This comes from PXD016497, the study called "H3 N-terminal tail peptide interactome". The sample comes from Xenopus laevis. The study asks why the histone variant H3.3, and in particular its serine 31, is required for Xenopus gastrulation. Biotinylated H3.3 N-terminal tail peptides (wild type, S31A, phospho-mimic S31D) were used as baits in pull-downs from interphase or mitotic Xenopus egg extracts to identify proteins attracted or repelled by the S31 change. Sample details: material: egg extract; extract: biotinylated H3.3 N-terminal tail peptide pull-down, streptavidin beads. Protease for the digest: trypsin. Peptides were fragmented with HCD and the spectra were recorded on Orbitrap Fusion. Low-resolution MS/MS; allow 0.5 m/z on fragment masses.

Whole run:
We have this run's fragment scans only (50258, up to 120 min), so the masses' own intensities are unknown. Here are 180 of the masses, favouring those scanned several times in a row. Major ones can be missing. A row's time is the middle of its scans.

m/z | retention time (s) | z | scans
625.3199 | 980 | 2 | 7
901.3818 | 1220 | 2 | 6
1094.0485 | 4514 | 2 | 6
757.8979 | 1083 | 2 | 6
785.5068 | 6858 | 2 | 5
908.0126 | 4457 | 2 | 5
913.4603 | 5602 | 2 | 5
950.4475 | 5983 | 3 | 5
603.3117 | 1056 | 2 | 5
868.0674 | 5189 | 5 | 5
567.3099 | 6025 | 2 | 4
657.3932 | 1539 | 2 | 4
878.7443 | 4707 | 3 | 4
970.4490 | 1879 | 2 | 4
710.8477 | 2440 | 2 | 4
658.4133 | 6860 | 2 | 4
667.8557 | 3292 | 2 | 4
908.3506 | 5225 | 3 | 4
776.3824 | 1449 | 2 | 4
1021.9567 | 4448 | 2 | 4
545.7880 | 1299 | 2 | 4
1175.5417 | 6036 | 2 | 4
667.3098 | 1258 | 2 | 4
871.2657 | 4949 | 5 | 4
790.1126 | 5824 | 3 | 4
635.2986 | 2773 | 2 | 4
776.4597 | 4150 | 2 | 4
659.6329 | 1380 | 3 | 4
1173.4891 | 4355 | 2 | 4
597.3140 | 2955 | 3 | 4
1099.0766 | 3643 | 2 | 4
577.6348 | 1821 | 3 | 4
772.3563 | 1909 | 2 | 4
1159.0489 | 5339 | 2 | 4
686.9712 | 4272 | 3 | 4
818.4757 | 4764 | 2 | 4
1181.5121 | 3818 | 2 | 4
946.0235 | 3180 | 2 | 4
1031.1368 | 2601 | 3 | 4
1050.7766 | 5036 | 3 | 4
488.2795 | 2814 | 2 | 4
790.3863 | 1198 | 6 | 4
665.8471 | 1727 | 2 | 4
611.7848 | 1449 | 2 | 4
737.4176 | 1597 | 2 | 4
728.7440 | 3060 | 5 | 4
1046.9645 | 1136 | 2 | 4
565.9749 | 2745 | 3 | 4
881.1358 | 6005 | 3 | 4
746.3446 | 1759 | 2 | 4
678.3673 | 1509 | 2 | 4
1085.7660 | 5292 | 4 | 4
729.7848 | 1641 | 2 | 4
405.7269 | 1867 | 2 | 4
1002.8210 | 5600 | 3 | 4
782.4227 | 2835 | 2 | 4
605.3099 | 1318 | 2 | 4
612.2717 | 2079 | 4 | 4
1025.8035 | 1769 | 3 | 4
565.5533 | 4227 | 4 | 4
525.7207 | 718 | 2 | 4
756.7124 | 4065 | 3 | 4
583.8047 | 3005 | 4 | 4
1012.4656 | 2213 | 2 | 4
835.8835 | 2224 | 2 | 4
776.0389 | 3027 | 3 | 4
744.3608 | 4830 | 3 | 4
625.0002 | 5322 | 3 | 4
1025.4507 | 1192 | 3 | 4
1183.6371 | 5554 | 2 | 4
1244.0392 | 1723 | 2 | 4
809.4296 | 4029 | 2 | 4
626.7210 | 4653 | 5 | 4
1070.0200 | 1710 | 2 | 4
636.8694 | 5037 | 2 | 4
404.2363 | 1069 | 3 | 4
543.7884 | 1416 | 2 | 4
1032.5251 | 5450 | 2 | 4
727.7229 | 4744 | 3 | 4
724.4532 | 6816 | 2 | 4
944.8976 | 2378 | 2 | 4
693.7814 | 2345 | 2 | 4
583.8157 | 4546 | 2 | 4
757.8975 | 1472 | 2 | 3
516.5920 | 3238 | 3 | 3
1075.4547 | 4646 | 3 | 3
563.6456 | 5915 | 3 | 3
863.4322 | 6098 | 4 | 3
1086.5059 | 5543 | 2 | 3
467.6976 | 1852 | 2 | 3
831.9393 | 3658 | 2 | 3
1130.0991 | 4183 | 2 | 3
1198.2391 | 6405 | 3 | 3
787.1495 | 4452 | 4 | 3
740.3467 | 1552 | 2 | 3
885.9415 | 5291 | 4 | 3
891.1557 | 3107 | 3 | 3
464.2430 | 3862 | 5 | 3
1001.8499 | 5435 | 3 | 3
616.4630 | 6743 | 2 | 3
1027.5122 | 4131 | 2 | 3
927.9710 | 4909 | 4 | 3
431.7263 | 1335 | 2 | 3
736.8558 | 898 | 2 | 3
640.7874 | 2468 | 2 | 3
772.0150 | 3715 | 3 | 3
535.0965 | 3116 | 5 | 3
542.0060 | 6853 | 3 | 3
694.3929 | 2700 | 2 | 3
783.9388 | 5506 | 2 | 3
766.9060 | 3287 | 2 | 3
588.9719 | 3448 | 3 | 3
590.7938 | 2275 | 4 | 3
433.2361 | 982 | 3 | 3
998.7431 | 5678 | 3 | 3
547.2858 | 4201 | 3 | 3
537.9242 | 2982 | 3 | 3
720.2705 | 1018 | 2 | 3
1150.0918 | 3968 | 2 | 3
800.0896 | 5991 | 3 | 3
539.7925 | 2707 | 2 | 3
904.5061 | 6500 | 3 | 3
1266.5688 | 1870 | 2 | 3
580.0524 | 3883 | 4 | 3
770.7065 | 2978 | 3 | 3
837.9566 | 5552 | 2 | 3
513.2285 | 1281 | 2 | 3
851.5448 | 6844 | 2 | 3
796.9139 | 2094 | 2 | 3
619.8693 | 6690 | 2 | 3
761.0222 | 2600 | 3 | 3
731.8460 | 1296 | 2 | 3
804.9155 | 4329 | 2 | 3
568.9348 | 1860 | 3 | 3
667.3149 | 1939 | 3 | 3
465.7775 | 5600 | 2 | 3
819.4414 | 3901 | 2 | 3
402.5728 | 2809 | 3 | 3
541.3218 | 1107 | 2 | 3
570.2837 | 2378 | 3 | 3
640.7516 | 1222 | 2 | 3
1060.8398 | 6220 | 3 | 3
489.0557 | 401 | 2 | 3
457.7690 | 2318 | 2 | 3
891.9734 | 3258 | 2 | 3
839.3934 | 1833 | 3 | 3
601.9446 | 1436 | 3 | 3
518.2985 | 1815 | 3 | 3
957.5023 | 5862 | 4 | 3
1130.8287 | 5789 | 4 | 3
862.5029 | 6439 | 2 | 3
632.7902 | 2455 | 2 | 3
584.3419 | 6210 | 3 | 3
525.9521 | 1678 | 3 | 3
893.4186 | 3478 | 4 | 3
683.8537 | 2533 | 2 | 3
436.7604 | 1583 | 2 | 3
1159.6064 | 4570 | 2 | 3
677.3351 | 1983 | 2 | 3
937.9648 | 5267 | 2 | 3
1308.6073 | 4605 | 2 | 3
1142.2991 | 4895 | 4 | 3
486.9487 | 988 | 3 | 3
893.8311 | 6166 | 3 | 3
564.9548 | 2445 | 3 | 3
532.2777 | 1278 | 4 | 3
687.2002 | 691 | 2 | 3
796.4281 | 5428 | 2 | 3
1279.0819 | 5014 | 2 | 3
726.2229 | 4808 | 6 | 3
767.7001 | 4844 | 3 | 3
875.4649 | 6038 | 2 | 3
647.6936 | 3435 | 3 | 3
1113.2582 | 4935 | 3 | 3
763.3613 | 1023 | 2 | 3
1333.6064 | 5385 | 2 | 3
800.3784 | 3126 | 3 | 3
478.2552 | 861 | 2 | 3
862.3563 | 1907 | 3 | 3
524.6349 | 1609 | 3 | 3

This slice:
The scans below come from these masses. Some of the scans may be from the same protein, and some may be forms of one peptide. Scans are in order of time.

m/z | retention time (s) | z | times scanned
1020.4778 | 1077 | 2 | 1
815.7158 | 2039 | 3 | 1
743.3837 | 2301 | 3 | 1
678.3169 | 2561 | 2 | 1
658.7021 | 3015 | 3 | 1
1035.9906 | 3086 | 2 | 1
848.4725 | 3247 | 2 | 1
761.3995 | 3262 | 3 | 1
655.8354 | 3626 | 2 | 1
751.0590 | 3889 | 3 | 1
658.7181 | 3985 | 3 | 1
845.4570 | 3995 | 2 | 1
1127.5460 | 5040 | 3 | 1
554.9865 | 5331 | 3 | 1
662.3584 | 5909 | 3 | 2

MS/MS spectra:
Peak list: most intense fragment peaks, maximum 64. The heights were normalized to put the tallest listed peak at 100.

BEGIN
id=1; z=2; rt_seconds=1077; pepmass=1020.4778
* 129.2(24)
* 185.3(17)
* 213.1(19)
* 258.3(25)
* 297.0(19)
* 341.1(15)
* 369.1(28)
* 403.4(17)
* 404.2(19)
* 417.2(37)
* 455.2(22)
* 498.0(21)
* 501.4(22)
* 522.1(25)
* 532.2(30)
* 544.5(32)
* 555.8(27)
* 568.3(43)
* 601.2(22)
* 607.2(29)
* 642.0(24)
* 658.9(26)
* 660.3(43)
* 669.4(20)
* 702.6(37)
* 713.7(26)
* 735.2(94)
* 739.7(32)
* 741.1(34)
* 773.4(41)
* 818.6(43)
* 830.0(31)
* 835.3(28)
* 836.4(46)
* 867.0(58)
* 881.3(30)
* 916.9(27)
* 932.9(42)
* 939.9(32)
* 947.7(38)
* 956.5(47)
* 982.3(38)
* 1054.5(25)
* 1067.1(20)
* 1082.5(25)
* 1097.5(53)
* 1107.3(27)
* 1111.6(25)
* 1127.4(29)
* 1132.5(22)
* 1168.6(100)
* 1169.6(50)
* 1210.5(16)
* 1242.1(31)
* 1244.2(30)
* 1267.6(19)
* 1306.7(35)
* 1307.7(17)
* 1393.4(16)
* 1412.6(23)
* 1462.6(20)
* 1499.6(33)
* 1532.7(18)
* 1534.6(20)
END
Interpreted peaks:
129.2 → y1-H2O
185.3 → a2
213.1 → b2
601.2 → a7
735.2 → y8
773.4 → b9
836.4 → y9
1054.5 → y11
1111.6 → y12
1168.6 → y13
1169.6 → y13 isotope
1267.6 → y14
What it could be: {"LVSGGQSSGVGGSMTGTGGGMQK": "probable"}
From: Transcription initiation factor TFIID subunit 6 (taf6, Q91857)

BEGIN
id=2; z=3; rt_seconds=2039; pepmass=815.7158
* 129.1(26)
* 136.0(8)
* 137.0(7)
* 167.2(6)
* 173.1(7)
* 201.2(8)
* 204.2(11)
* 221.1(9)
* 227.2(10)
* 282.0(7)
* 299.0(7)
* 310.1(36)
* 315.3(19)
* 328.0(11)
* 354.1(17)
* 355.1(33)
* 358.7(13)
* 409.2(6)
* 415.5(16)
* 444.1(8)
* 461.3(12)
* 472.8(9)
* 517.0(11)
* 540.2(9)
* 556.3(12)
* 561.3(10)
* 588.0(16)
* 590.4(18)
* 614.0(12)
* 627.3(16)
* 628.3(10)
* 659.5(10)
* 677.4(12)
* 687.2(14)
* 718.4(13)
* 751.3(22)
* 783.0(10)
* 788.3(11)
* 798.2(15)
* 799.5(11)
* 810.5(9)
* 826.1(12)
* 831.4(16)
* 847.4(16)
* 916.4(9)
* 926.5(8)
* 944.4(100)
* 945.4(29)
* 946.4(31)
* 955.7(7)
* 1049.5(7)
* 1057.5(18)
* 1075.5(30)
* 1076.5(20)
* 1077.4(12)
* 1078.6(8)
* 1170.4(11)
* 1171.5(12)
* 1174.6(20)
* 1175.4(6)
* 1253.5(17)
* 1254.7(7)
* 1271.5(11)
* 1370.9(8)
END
Interpreted peaks:
129.1 → y1-H2O
167.2 → y3 2+
204.2 → y2
358.7 → b7 2+
461.3 → y4
472.8 → b9 2+
540.2 → b5-H2O
588.0 → y10 2+
590.4 → y5
627.3 → b12-H2O 2+
718.4 → y6
751.3 → y13 2+
831.4 → b8
847.4 → y7
944.4 → b9
945.4 → b9 isotope
946.4 → y8
1075.5 → y9
1076.5 → y9 isotope
1170.4 → b11
1174.6 → y10
1175.4 → y10 isotope
1271.5 → b12
What it could be: {"KGENETGDLPETVEVEQEQEGK": "confident"}
From: G patch domain-containing protein 8 (gpatch8.S, A0A1L8EL31)

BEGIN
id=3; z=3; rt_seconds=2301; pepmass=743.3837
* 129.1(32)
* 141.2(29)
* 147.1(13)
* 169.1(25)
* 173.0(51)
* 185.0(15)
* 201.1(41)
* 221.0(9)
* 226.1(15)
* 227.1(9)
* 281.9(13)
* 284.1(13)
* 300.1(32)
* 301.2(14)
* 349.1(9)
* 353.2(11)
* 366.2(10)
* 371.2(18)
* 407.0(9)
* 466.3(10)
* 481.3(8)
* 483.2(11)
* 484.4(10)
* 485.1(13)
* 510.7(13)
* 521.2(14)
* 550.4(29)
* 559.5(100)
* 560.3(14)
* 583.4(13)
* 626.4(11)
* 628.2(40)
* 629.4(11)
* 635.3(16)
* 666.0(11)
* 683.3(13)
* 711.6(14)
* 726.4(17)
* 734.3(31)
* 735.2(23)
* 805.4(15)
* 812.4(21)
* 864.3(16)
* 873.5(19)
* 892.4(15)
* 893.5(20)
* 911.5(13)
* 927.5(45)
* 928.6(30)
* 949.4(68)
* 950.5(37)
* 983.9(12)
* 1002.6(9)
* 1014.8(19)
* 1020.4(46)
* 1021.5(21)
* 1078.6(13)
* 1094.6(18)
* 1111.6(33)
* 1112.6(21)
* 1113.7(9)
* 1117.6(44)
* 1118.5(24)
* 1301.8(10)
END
Interpreted peaks:
129.1 → y1-H2O
147.1 → y1
173.0 → a2
201.1 → b2
300.1 → b3
349.1 → y3
353.2 → b4-H2O
371.2 → b4
407.0 → b8 2+
466.3 → b5-H2O or y10-H2O 2+
510.7 → y11 2+
521.2 → y5
550.4 → y12-H2O 2+
559.5 → y12 2+
635.3 → y6
683.3 → b7
734.3 → y7
805.4 → y8
812.4 → b8
892.4 → y9
927.5 → b9
928.6 → b9 isotope
949.4 → y10
950.5 → y10 isotope
983.9 → b21 2+
1014.8 → y21 2+
1020.4 → y11
1021.5 → y11 isotope
1111.6 → b11
1112.6 → b11 isotope
1117.6 → y12
1118.5 → y12 isotope
What it could be: {"SLVALKAEDPSPAGSAVNTASDK": "confident"}
From: Valine--tRNA ligase (vars1.S, Q5U5C2)

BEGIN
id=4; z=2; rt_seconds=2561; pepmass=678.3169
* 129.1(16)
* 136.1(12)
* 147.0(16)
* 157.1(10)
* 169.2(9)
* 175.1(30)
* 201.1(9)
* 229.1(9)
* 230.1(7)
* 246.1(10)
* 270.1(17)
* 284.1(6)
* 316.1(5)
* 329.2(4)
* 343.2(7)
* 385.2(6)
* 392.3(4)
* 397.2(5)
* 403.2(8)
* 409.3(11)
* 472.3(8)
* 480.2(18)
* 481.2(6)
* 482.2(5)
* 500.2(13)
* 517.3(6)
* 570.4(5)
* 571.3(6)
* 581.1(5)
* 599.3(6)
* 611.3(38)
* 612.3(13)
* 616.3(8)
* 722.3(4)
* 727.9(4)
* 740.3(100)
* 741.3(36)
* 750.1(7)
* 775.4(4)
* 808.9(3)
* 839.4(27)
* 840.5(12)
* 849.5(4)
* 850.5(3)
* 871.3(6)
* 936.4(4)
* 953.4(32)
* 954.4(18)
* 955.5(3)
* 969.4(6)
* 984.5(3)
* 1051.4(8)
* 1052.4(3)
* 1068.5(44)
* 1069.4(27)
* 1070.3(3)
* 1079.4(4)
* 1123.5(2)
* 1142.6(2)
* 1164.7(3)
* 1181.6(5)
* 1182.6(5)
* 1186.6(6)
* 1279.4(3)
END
Interpreted peaks:
136.1 → imm Y
147.0 → a2
157.1 → b2-H2O or y1-H2O
175.1 → y1 or b2
229.1 → y2-NH3
246.1 → y2
270.1 → b3-H2O
385.2 → b4-H2O
403.2 → b4
409.3 → y3
480.2 → y4
481.2 → y4 isotope
500.2 → b5-NH3
517.3 → b5
599.3 → b6-NH3
611.3 → y5
612.3 → y5 isotope
616.3 → b6
722.3 → y6-H2O
740.3 → y6
741.3 → y6 isotope
839.4 → y7
840.5 → y7 isotope
936.4 → y8-NH3
953.4 → y8
954.4 → y8 isotope
1051.4 → y9-NH3
1052.4 → y9-NH3 isotope
1068.5 → y9
1069.4 → y9 isotope
What it could be: {"SSLDNVEMAYAR": "confident"}
From: Nuclear pore complex protein Nup93 (nup93, Q7ZX96)

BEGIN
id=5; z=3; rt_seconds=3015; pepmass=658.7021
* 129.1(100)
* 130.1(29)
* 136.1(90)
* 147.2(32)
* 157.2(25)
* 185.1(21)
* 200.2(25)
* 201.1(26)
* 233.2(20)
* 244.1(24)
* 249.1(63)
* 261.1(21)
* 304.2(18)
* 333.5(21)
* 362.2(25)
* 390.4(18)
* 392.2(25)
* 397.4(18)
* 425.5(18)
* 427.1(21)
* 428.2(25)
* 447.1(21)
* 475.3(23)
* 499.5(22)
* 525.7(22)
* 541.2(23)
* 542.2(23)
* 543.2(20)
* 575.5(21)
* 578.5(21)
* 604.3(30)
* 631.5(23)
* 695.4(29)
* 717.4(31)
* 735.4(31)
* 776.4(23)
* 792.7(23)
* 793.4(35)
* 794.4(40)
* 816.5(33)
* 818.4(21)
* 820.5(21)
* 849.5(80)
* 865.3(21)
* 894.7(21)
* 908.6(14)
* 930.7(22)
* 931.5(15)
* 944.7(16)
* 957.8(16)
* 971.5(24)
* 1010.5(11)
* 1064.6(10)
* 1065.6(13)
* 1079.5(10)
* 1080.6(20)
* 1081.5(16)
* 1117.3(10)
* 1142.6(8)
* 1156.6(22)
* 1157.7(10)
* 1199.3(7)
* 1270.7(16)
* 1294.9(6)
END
Interpreted peaks:
129.1 → y1-H2O
136.1 → imm Y
147.2 → y1
244.1 → y2-NH3
249.1 → a2
261.1 → y2
362.2 → y3
392.2 → b3
475.3 → y4
604.3 → y5
717.4 → y6
735.4 → y13 2+
816.5 → y7
818.4 → b7
849.5 → y15 2+
944.7 → y8
1156.6 → y10
1157.7 → y10 isotope
1270.7 → y11
What it could be: {"LYDLAKNPDKVLELTNK": "confident"}
From: Nuclear pore complex protein Nup93 (nup93, Q7ZX96)

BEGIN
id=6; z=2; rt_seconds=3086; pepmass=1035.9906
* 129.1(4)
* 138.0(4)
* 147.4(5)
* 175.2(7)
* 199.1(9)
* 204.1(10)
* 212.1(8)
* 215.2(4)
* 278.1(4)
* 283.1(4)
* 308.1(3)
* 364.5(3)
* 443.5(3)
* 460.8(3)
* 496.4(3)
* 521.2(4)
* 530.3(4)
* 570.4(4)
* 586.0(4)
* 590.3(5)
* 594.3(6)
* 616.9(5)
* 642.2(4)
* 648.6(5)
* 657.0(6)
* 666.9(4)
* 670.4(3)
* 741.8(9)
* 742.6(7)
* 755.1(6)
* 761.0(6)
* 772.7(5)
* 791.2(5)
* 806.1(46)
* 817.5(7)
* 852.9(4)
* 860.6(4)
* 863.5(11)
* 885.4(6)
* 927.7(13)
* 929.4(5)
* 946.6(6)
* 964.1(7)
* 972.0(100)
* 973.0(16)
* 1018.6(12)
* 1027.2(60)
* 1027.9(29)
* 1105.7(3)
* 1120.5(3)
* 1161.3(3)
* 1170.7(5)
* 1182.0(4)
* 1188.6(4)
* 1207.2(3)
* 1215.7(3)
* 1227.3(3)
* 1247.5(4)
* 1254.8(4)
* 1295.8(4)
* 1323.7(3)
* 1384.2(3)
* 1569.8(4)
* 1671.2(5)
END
Interpreted peaks: nothing assigned
What it could be: no confident match

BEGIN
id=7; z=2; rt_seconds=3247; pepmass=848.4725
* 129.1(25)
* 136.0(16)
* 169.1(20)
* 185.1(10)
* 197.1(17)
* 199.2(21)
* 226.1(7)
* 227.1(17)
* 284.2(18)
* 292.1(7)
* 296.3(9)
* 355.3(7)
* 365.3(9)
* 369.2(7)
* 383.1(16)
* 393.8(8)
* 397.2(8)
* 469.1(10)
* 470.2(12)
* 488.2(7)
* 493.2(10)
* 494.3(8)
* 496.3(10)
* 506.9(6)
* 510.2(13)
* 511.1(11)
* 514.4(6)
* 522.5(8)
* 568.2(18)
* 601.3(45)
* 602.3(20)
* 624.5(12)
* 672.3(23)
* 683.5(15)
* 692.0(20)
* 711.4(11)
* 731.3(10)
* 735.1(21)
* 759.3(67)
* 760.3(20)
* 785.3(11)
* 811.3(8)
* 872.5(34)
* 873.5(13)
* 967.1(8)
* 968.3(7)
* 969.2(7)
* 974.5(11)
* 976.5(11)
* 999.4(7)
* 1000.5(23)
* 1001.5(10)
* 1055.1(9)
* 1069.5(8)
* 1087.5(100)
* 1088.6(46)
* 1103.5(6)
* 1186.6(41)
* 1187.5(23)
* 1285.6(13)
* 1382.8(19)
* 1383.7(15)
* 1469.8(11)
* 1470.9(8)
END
Interpreted peaks:
199.2 → a2
227.1 → b2
296.3 → b3-H2O
383.1 → a4
510.2 → b5
601.3 → y5
602.3 → y5 isotope
672.3 → y6
692.0 → y13 2+
759.3 → y7
760.3 → y7 isotope
872.5 → y8
873.5 → y8 isotope
1000.5 → y9
1001.5 → y9 isotope
1069.5 → y10-H2O
1087.5 → y10
1088.6 → y10 isotope
1186.6 → y11
1187.5 → y11 isotope
1285.6 → y12
1382.8 → y13
1383.7 → y13 isotope
1469.8 → y14
1470.9 → y14 isotope
What it could be: {"LLSPVVSQISAPQSNR": "confident"}
From: Nuclear pore complex protein Nup93 (nup93, Q7ZX96)

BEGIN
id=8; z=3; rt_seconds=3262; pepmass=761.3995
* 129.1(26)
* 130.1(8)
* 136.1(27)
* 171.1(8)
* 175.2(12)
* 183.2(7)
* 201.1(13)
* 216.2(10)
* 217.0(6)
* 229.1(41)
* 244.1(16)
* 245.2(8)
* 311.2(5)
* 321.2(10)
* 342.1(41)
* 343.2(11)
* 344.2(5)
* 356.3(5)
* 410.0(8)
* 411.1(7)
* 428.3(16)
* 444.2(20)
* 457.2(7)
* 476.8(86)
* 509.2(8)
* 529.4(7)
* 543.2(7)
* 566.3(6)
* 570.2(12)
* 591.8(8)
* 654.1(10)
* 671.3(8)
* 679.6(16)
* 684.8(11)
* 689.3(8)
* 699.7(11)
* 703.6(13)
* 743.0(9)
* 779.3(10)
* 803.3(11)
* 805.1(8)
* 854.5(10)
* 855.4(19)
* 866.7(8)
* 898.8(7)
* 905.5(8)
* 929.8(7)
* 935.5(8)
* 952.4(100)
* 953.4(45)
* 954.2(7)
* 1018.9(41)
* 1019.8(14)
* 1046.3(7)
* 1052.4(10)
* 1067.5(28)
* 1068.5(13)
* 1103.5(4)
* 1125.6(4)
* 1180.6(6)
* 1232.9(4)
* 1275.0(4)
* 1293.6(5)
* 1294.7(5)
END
Interpreted peaks: nothing assigned
What it could be: not identified

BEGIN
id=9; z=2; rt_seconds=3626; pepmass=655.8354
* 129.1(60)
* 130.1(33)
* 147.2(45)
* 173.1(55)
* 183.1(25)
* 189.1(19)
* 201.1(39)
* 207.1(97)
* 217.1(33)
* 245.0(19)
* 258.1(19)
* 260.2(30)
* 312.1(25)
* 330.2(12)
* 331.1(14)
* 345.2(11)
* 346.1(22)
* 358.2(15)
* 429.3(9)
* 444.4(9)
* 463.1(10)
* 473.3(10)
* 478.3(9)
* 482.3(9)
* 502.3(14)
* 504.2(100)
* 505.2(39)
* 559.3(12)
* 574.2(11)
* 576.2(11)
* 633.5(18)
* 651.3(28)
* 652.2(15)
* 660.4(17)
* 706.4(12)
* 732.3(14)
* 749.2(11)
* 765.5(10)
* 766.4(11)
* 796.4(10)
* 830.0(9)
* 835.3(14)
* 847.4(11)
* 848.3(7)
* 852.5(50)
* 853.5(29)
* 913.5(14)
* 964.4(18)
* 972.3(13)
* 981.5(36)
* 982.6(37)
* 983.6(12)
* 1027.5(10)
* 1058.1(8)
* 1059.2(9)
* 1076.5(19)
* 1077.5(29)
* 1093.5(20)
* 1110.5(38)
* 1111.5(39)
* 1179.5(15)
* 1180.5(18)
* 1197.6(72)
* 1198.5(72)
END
Interpreted peaks:
129.1 → y1-H2O
147.2 → y1
173.1 → a2
183.1 → b2-H2O
201.1 → b2
260.2 → y2
312.1 → b3-H2O
330.2 → b3
504.2 → y4
505.2 → y4 isotope
651.3 → y5
652.2 → y5 isotope
660.4 → b6
765.5 → y6
852.5 → y7
853.5 → y7 isotope
981.5 → y8
1093.5 → y9-NH3
1110.5 → y9
1180.5 → y10-NH3
1197.6 → y10
What it could be: {"ISEESNFPFIK": "confident"}
From: Vesicle-fusing ATPase (nsf.L, A0A8J1LQF9)

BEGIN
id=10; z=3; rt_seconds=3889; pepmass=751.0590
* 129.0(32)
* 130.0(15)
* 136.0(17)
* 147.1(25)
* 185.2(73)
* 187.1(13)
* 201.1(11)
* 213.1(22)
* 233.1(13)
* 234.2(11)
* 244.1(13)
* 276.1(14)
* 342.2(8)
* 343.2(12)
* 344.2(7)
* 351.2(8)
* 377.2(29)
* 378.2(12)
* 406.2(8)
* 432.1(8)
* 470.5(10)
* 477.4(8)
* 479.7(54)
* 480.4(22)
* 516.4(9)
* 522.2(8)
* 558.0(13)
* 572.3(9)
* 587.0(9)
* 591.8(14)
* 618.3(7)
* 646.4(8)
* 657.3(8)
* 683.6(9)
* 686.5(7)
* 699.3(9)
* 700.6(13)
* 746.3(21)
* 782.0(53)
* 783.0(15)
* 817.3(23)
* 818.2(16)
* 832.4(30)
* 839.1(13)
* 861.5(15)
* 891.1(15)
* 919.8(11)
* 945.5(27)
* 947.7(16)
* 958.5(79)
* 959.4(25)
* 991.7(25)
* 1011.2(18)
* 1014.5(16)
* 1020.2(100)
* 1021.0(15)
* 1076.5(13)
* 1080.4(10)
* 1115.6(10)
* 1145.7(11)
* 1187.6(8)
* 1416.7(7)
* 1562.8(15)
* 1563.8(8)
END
Interpreted peaks:
129.0 → y1-H2O
147.1 → y1
185.2 → a2
213.1 → b2
276.1 → y2
377.2 → y3
572.3 → y5-NH3
618.3 → b6
782.0 → y13 2+
817.3 → y14 2+
832.4 → b15 2+
891.1 → y15 2+
991.7 → y17 2+
1011.2 → y18-H2O 2+
1020.2 → y18 2+
1076.5 → y19 2+
1115.6 → b11
1562.8 → y13
1563.8 → y13 isotope
What it could be: {"VIGSNFAPTVERDEFLVTEK": "confident"}
From: Gamma-tubulin complex component 3 homolog (tubgcp3, O73787)

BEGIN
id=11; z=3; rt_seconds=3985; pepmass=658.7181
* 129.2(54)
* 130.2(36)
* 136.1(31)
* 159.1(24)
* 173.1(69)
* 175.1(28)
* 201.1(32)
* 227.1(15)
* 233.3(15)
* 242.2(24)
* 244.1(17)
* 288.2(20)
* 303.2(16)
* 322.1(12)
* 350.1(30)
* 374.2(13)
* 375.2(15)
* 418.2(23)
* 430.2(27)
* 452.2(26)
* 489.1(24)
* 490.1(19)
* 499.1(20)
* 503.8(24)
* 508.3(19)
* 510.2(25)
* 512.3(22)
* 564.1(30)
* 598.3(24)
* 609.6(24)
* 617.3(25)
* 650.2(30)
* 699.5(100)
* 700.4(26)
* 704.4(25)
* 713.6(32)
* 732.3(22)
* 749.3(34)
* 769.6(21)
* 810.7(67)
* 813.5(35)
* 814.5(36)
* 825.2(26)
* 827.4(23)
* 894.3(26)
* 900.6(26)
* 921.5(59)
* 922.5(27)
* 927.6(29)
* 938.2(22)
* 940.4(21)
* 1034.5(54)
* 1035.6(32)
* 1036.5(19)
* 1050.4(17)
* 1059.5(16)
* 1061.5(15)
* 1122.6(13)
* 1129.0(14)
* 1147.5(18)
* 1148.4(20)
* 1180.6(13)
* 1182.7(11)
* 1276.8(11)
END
Interpreted peaks:
129.2 → y1-H2O
303.2 → y3
350.1 → y7 2+
418.2 → y4
452.2 → b10-H2O 2+
489.1 → y5
510.2 → b5
609.6 → b6
699.5 → y7
700.4 → y7 isotope
827.4 → y8
921.5 → b10
922.5 → b10 isotope
940.4 → y9
1034.5 → b11
1035.6 → b11 isotope
What it could be: {"KGPNIVGPTGLIQPIADGVK": "possible", "KGPNIVGPTGLLQPIADGVK": "possible"}
From: NADH-ubiquinone oxidoreductase chain 1 (mt-nd1, P03890)

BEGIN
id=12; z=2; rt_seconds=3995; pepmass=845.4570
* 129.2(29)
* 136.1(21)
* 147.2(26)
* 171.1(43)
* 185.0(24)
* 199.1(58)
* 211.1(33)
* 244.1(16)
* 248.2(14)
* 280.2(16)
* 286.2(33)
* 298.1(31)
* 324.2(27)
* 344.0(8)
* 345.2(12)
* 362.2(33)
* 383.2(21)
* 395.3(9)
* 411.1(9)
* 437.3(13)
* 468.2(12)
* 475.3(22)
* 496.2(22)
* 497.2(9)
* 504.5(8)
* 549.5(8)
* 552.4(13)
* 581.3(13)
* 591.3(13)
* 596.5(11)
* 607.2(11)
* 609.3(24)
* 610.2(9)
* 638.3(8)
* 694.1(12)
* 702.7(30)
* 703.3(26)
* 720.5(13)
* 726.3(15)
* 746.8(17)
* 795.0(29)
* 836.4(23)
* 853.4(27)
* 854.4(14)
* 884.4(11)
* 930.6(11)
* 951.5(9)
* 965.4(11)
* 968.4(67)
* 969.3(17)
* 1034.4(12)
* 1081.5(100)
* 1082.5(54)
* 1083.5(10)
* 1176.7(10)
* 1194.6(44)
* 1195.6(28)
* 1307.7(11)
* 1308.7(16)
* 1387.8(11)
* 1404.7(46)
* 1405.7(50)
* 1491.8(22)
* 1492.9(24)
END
Interpreted peaks:
129.2 → y1-H2O
136.1 → imm Y
147.2 → y1
171.1 → a2
199.1 → b2
248.2 → y2
286.2 → b3
344.0 → y3-H2O
345.2 → y3-NH3
362.2 → y3
383.2 → b4
468.2 → a5
475.3 → y4
496.2 → b5
497.2 → b5 isotope
581.3 → a6
591.3 → b6-H2O
609.3 → b6
610.2 → b6 isotope
638.3 → y5
746.8 → y13 2+
795.0 → y14 2+
853.4 → y7
854.4 → y7 isotope
965.4 → b9
968.4 → y8
969.3 → y8 isotope
1081.5 → y9
1082.5 → y9 isotope
1194.6 → y10
1195.6 → y10 isotope
1307.7 → y11
1387.8 → y12-NH3
1404.7 → y12
1405.7 → y12 isotope
1491.8 → y13
1492.9 → y13 isotope
What it could be: {"TPSPLILDQSYINTK": "confident"}
From: Cyclin-L1 (ccnl1, Q6GN15)

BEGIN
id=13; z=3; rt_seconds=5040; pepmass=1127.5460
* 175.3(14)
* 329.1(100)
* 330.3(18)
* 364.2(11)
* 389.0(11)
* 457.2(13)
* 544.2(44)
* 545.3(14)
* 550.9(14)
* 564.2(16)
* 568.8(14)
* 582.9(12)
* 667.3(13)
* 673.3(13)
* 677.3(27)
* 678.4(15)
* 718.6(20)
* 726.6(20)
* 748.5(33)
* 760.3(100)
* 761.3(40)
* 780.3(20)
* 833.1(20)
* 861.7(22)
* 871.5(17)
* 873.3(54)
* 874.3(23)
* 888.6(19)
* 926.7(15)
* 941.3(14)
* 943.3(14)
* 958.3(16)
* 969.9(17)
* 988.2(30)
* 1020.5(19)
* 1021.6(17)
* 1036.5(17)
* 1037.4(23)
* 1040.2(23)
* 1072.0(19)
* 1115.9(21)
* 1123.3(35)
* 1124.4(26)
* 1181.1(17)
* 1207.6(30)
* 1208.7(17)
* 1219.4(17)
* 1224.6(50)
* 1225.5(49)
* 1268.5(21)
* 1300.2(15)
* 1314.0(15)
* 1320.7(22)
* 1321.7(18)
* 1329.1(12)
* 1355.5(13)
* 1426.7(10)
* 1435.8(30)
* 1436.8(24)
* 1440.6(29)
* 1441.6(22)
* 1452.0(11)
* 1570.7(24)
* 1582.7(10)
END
Interpreted peaks:
329.1 → y3
457.2 → y5
544.2 → y6
545.3 → y6 isotope
564.2 → b5
568.8 → b11 2+
673.3 → y7
677.3 → y13 2+ or b6
718.6 → b14 2+
748.5 → b7
760.3 → y8
761.3 → y8 isotope
873.3 → y9
874.3 → y9 isotope
1036.5 → y10
1123.3 → y21 2+ or y11
1207.6 → b12
1208.7 → b12 isotope
1224.6 → y12
1320.7 → b13
1321.7 → b13 isotope
1435.8 → b14
1436.8 → b14 isotope
1440.6 → y14
1441.6 → y14 isotope
1582.7 → b15
What it could be: {"VLHTLLASGEDALDFTQESETSYISESGAPGR": "confident"}
From: Nuclear pore complex protein Nup93 (nup93, Q7ZX96)

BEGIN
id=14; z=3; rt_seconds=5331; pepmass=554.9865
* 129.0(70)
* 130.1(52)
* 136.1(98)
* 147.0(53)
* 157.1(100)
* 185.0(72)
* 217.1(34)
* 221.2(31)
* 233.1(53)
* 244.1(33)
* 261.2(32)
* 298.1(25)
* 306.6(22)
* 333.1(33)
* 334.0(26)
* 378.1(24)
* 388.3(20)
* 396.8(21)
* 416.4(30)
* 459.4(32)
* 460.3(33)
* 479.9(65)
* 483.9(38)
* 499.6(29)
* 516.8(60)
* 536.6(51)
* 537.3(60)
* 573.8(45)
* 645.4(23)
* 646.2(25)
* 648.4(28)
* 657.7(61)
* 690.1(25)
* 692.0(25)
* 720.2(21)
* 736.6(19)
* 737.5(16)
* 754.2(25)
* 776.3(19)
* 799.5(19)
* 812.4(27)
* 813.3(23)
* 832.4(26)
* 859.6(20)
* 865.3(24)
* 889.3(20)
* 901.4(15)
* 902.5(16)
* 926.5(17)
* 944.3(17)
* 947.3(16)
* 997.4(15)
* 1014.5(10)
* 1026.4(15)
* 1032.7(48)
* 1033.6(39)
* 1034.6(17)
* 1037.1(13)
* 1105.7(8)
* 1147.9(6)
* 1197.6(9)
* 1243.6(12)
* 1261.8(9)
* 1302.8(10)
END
Interpreted peaks:
147.0 → y1
157.1 → a2
185.0 → b2
388.3 → y3
516.8 → y9 2+
799.5 → b8
1032.7 → y9
1147.9 → y10
What it could be: {"AIAFLDPAFSELLKK": "probable"}
From: E3 ubiquitin-protein ligase (dtx3l.L, A0A1L8EV76)

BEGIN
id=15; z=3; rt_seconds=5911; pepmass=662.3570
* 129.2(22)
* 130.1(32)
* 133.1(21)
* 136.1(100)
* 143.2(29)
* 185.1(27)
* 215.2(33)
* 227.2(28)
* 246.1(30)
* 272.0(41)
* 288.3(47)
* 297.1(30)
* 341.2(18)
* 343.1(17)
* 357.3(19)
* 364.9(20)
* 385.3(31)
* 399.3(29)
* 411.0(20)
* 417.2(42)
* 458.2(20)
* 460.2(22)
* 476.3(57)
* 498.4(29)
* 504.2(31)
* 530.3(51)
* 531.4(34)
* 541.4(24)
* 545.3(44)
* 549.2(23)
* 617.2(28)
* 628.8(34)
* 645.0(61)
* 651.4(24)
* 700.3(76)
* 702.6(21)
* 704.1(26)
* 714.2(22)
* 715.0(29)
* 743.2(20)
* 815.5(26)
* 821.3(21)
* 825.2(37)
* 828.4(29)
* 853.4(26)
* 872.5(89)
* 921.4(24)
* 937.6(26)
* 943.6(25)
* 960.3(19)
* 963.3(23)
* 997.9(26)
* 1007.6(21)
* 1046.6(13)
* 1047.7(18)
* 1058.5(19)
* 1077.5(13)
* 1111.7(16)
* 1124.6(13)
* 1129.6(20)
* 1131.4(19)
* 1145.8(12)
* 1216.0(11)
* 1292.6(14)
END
Interpreted peaks:
143.2 → b2
272.0 → b3
288.3 → y2
385.3 → b4
417.2 → y3
498.4 → b5
530.3 → y4
700.3 → y6
743.2 → b8
815.5 → y7
872.5 → y8
943.6 → y9
1058.5 → y10
1129.6 → y11
What it could be: {"AAELIASSLADAGDGLIELR": "confident"}
From: Prohibitin (phb1.L, Q7ZYF7)

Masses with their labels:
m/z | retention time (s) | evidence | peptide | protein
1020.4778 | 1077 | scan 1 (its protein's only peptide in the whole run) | LVSGGQSSGVGGSMTGTGGGMQK | taf6 (rests on one peptide)
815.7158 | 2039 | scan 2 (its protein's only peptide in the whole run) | KGENETGDLPETVEVEQEQEGK | gpatch8.S (rests on one peptide)
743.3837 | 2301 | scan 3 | SLVALKAEDPSPAGSAVNTASDK | vars1.S
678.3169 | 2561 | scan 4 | SSLDNVEMAYAR | nup93
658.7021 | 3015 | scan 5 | LYDLAKNPDKVLELTNK | nup93
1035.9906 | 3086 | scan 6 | not assigned | -
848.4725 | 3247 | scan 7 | LLSPVVSQISAPQSNR | nup93
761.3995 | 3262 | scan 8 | not assigned | -
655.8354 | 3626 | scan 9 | ISEESNFPFIK | nsf.L
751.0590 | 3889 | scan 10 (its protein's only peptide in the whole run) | VIGSNFAPTVERDEFLVTEK | tubgcp3 (rests on one peptide)
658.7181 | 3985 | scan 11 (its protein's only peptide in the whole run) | KGPNIVGPTGLIQPIADGVK (I or L uncertain) | mt-nd1 (rests on one peptide)
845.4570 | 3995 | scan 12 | TPSPLILDQSYINTK | ccnl1
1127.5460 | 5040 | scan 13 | VLHTLLASGEDALDFTQESETSYISESGAPGR | nup93
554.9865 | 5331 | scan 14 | AIAFLDPAFSELLKK | dtx3l.L
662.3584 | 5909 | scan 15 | AAELIASSLADAGDGLIELR | phb1.L

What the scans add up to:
- Scans 4, 5, 7 and 13: 4 peptides of Nuclear pore complex protein Nup93 (nup93, Q7ZX96). These scans cover residues 144-187 and 629-661 of its 820 residues.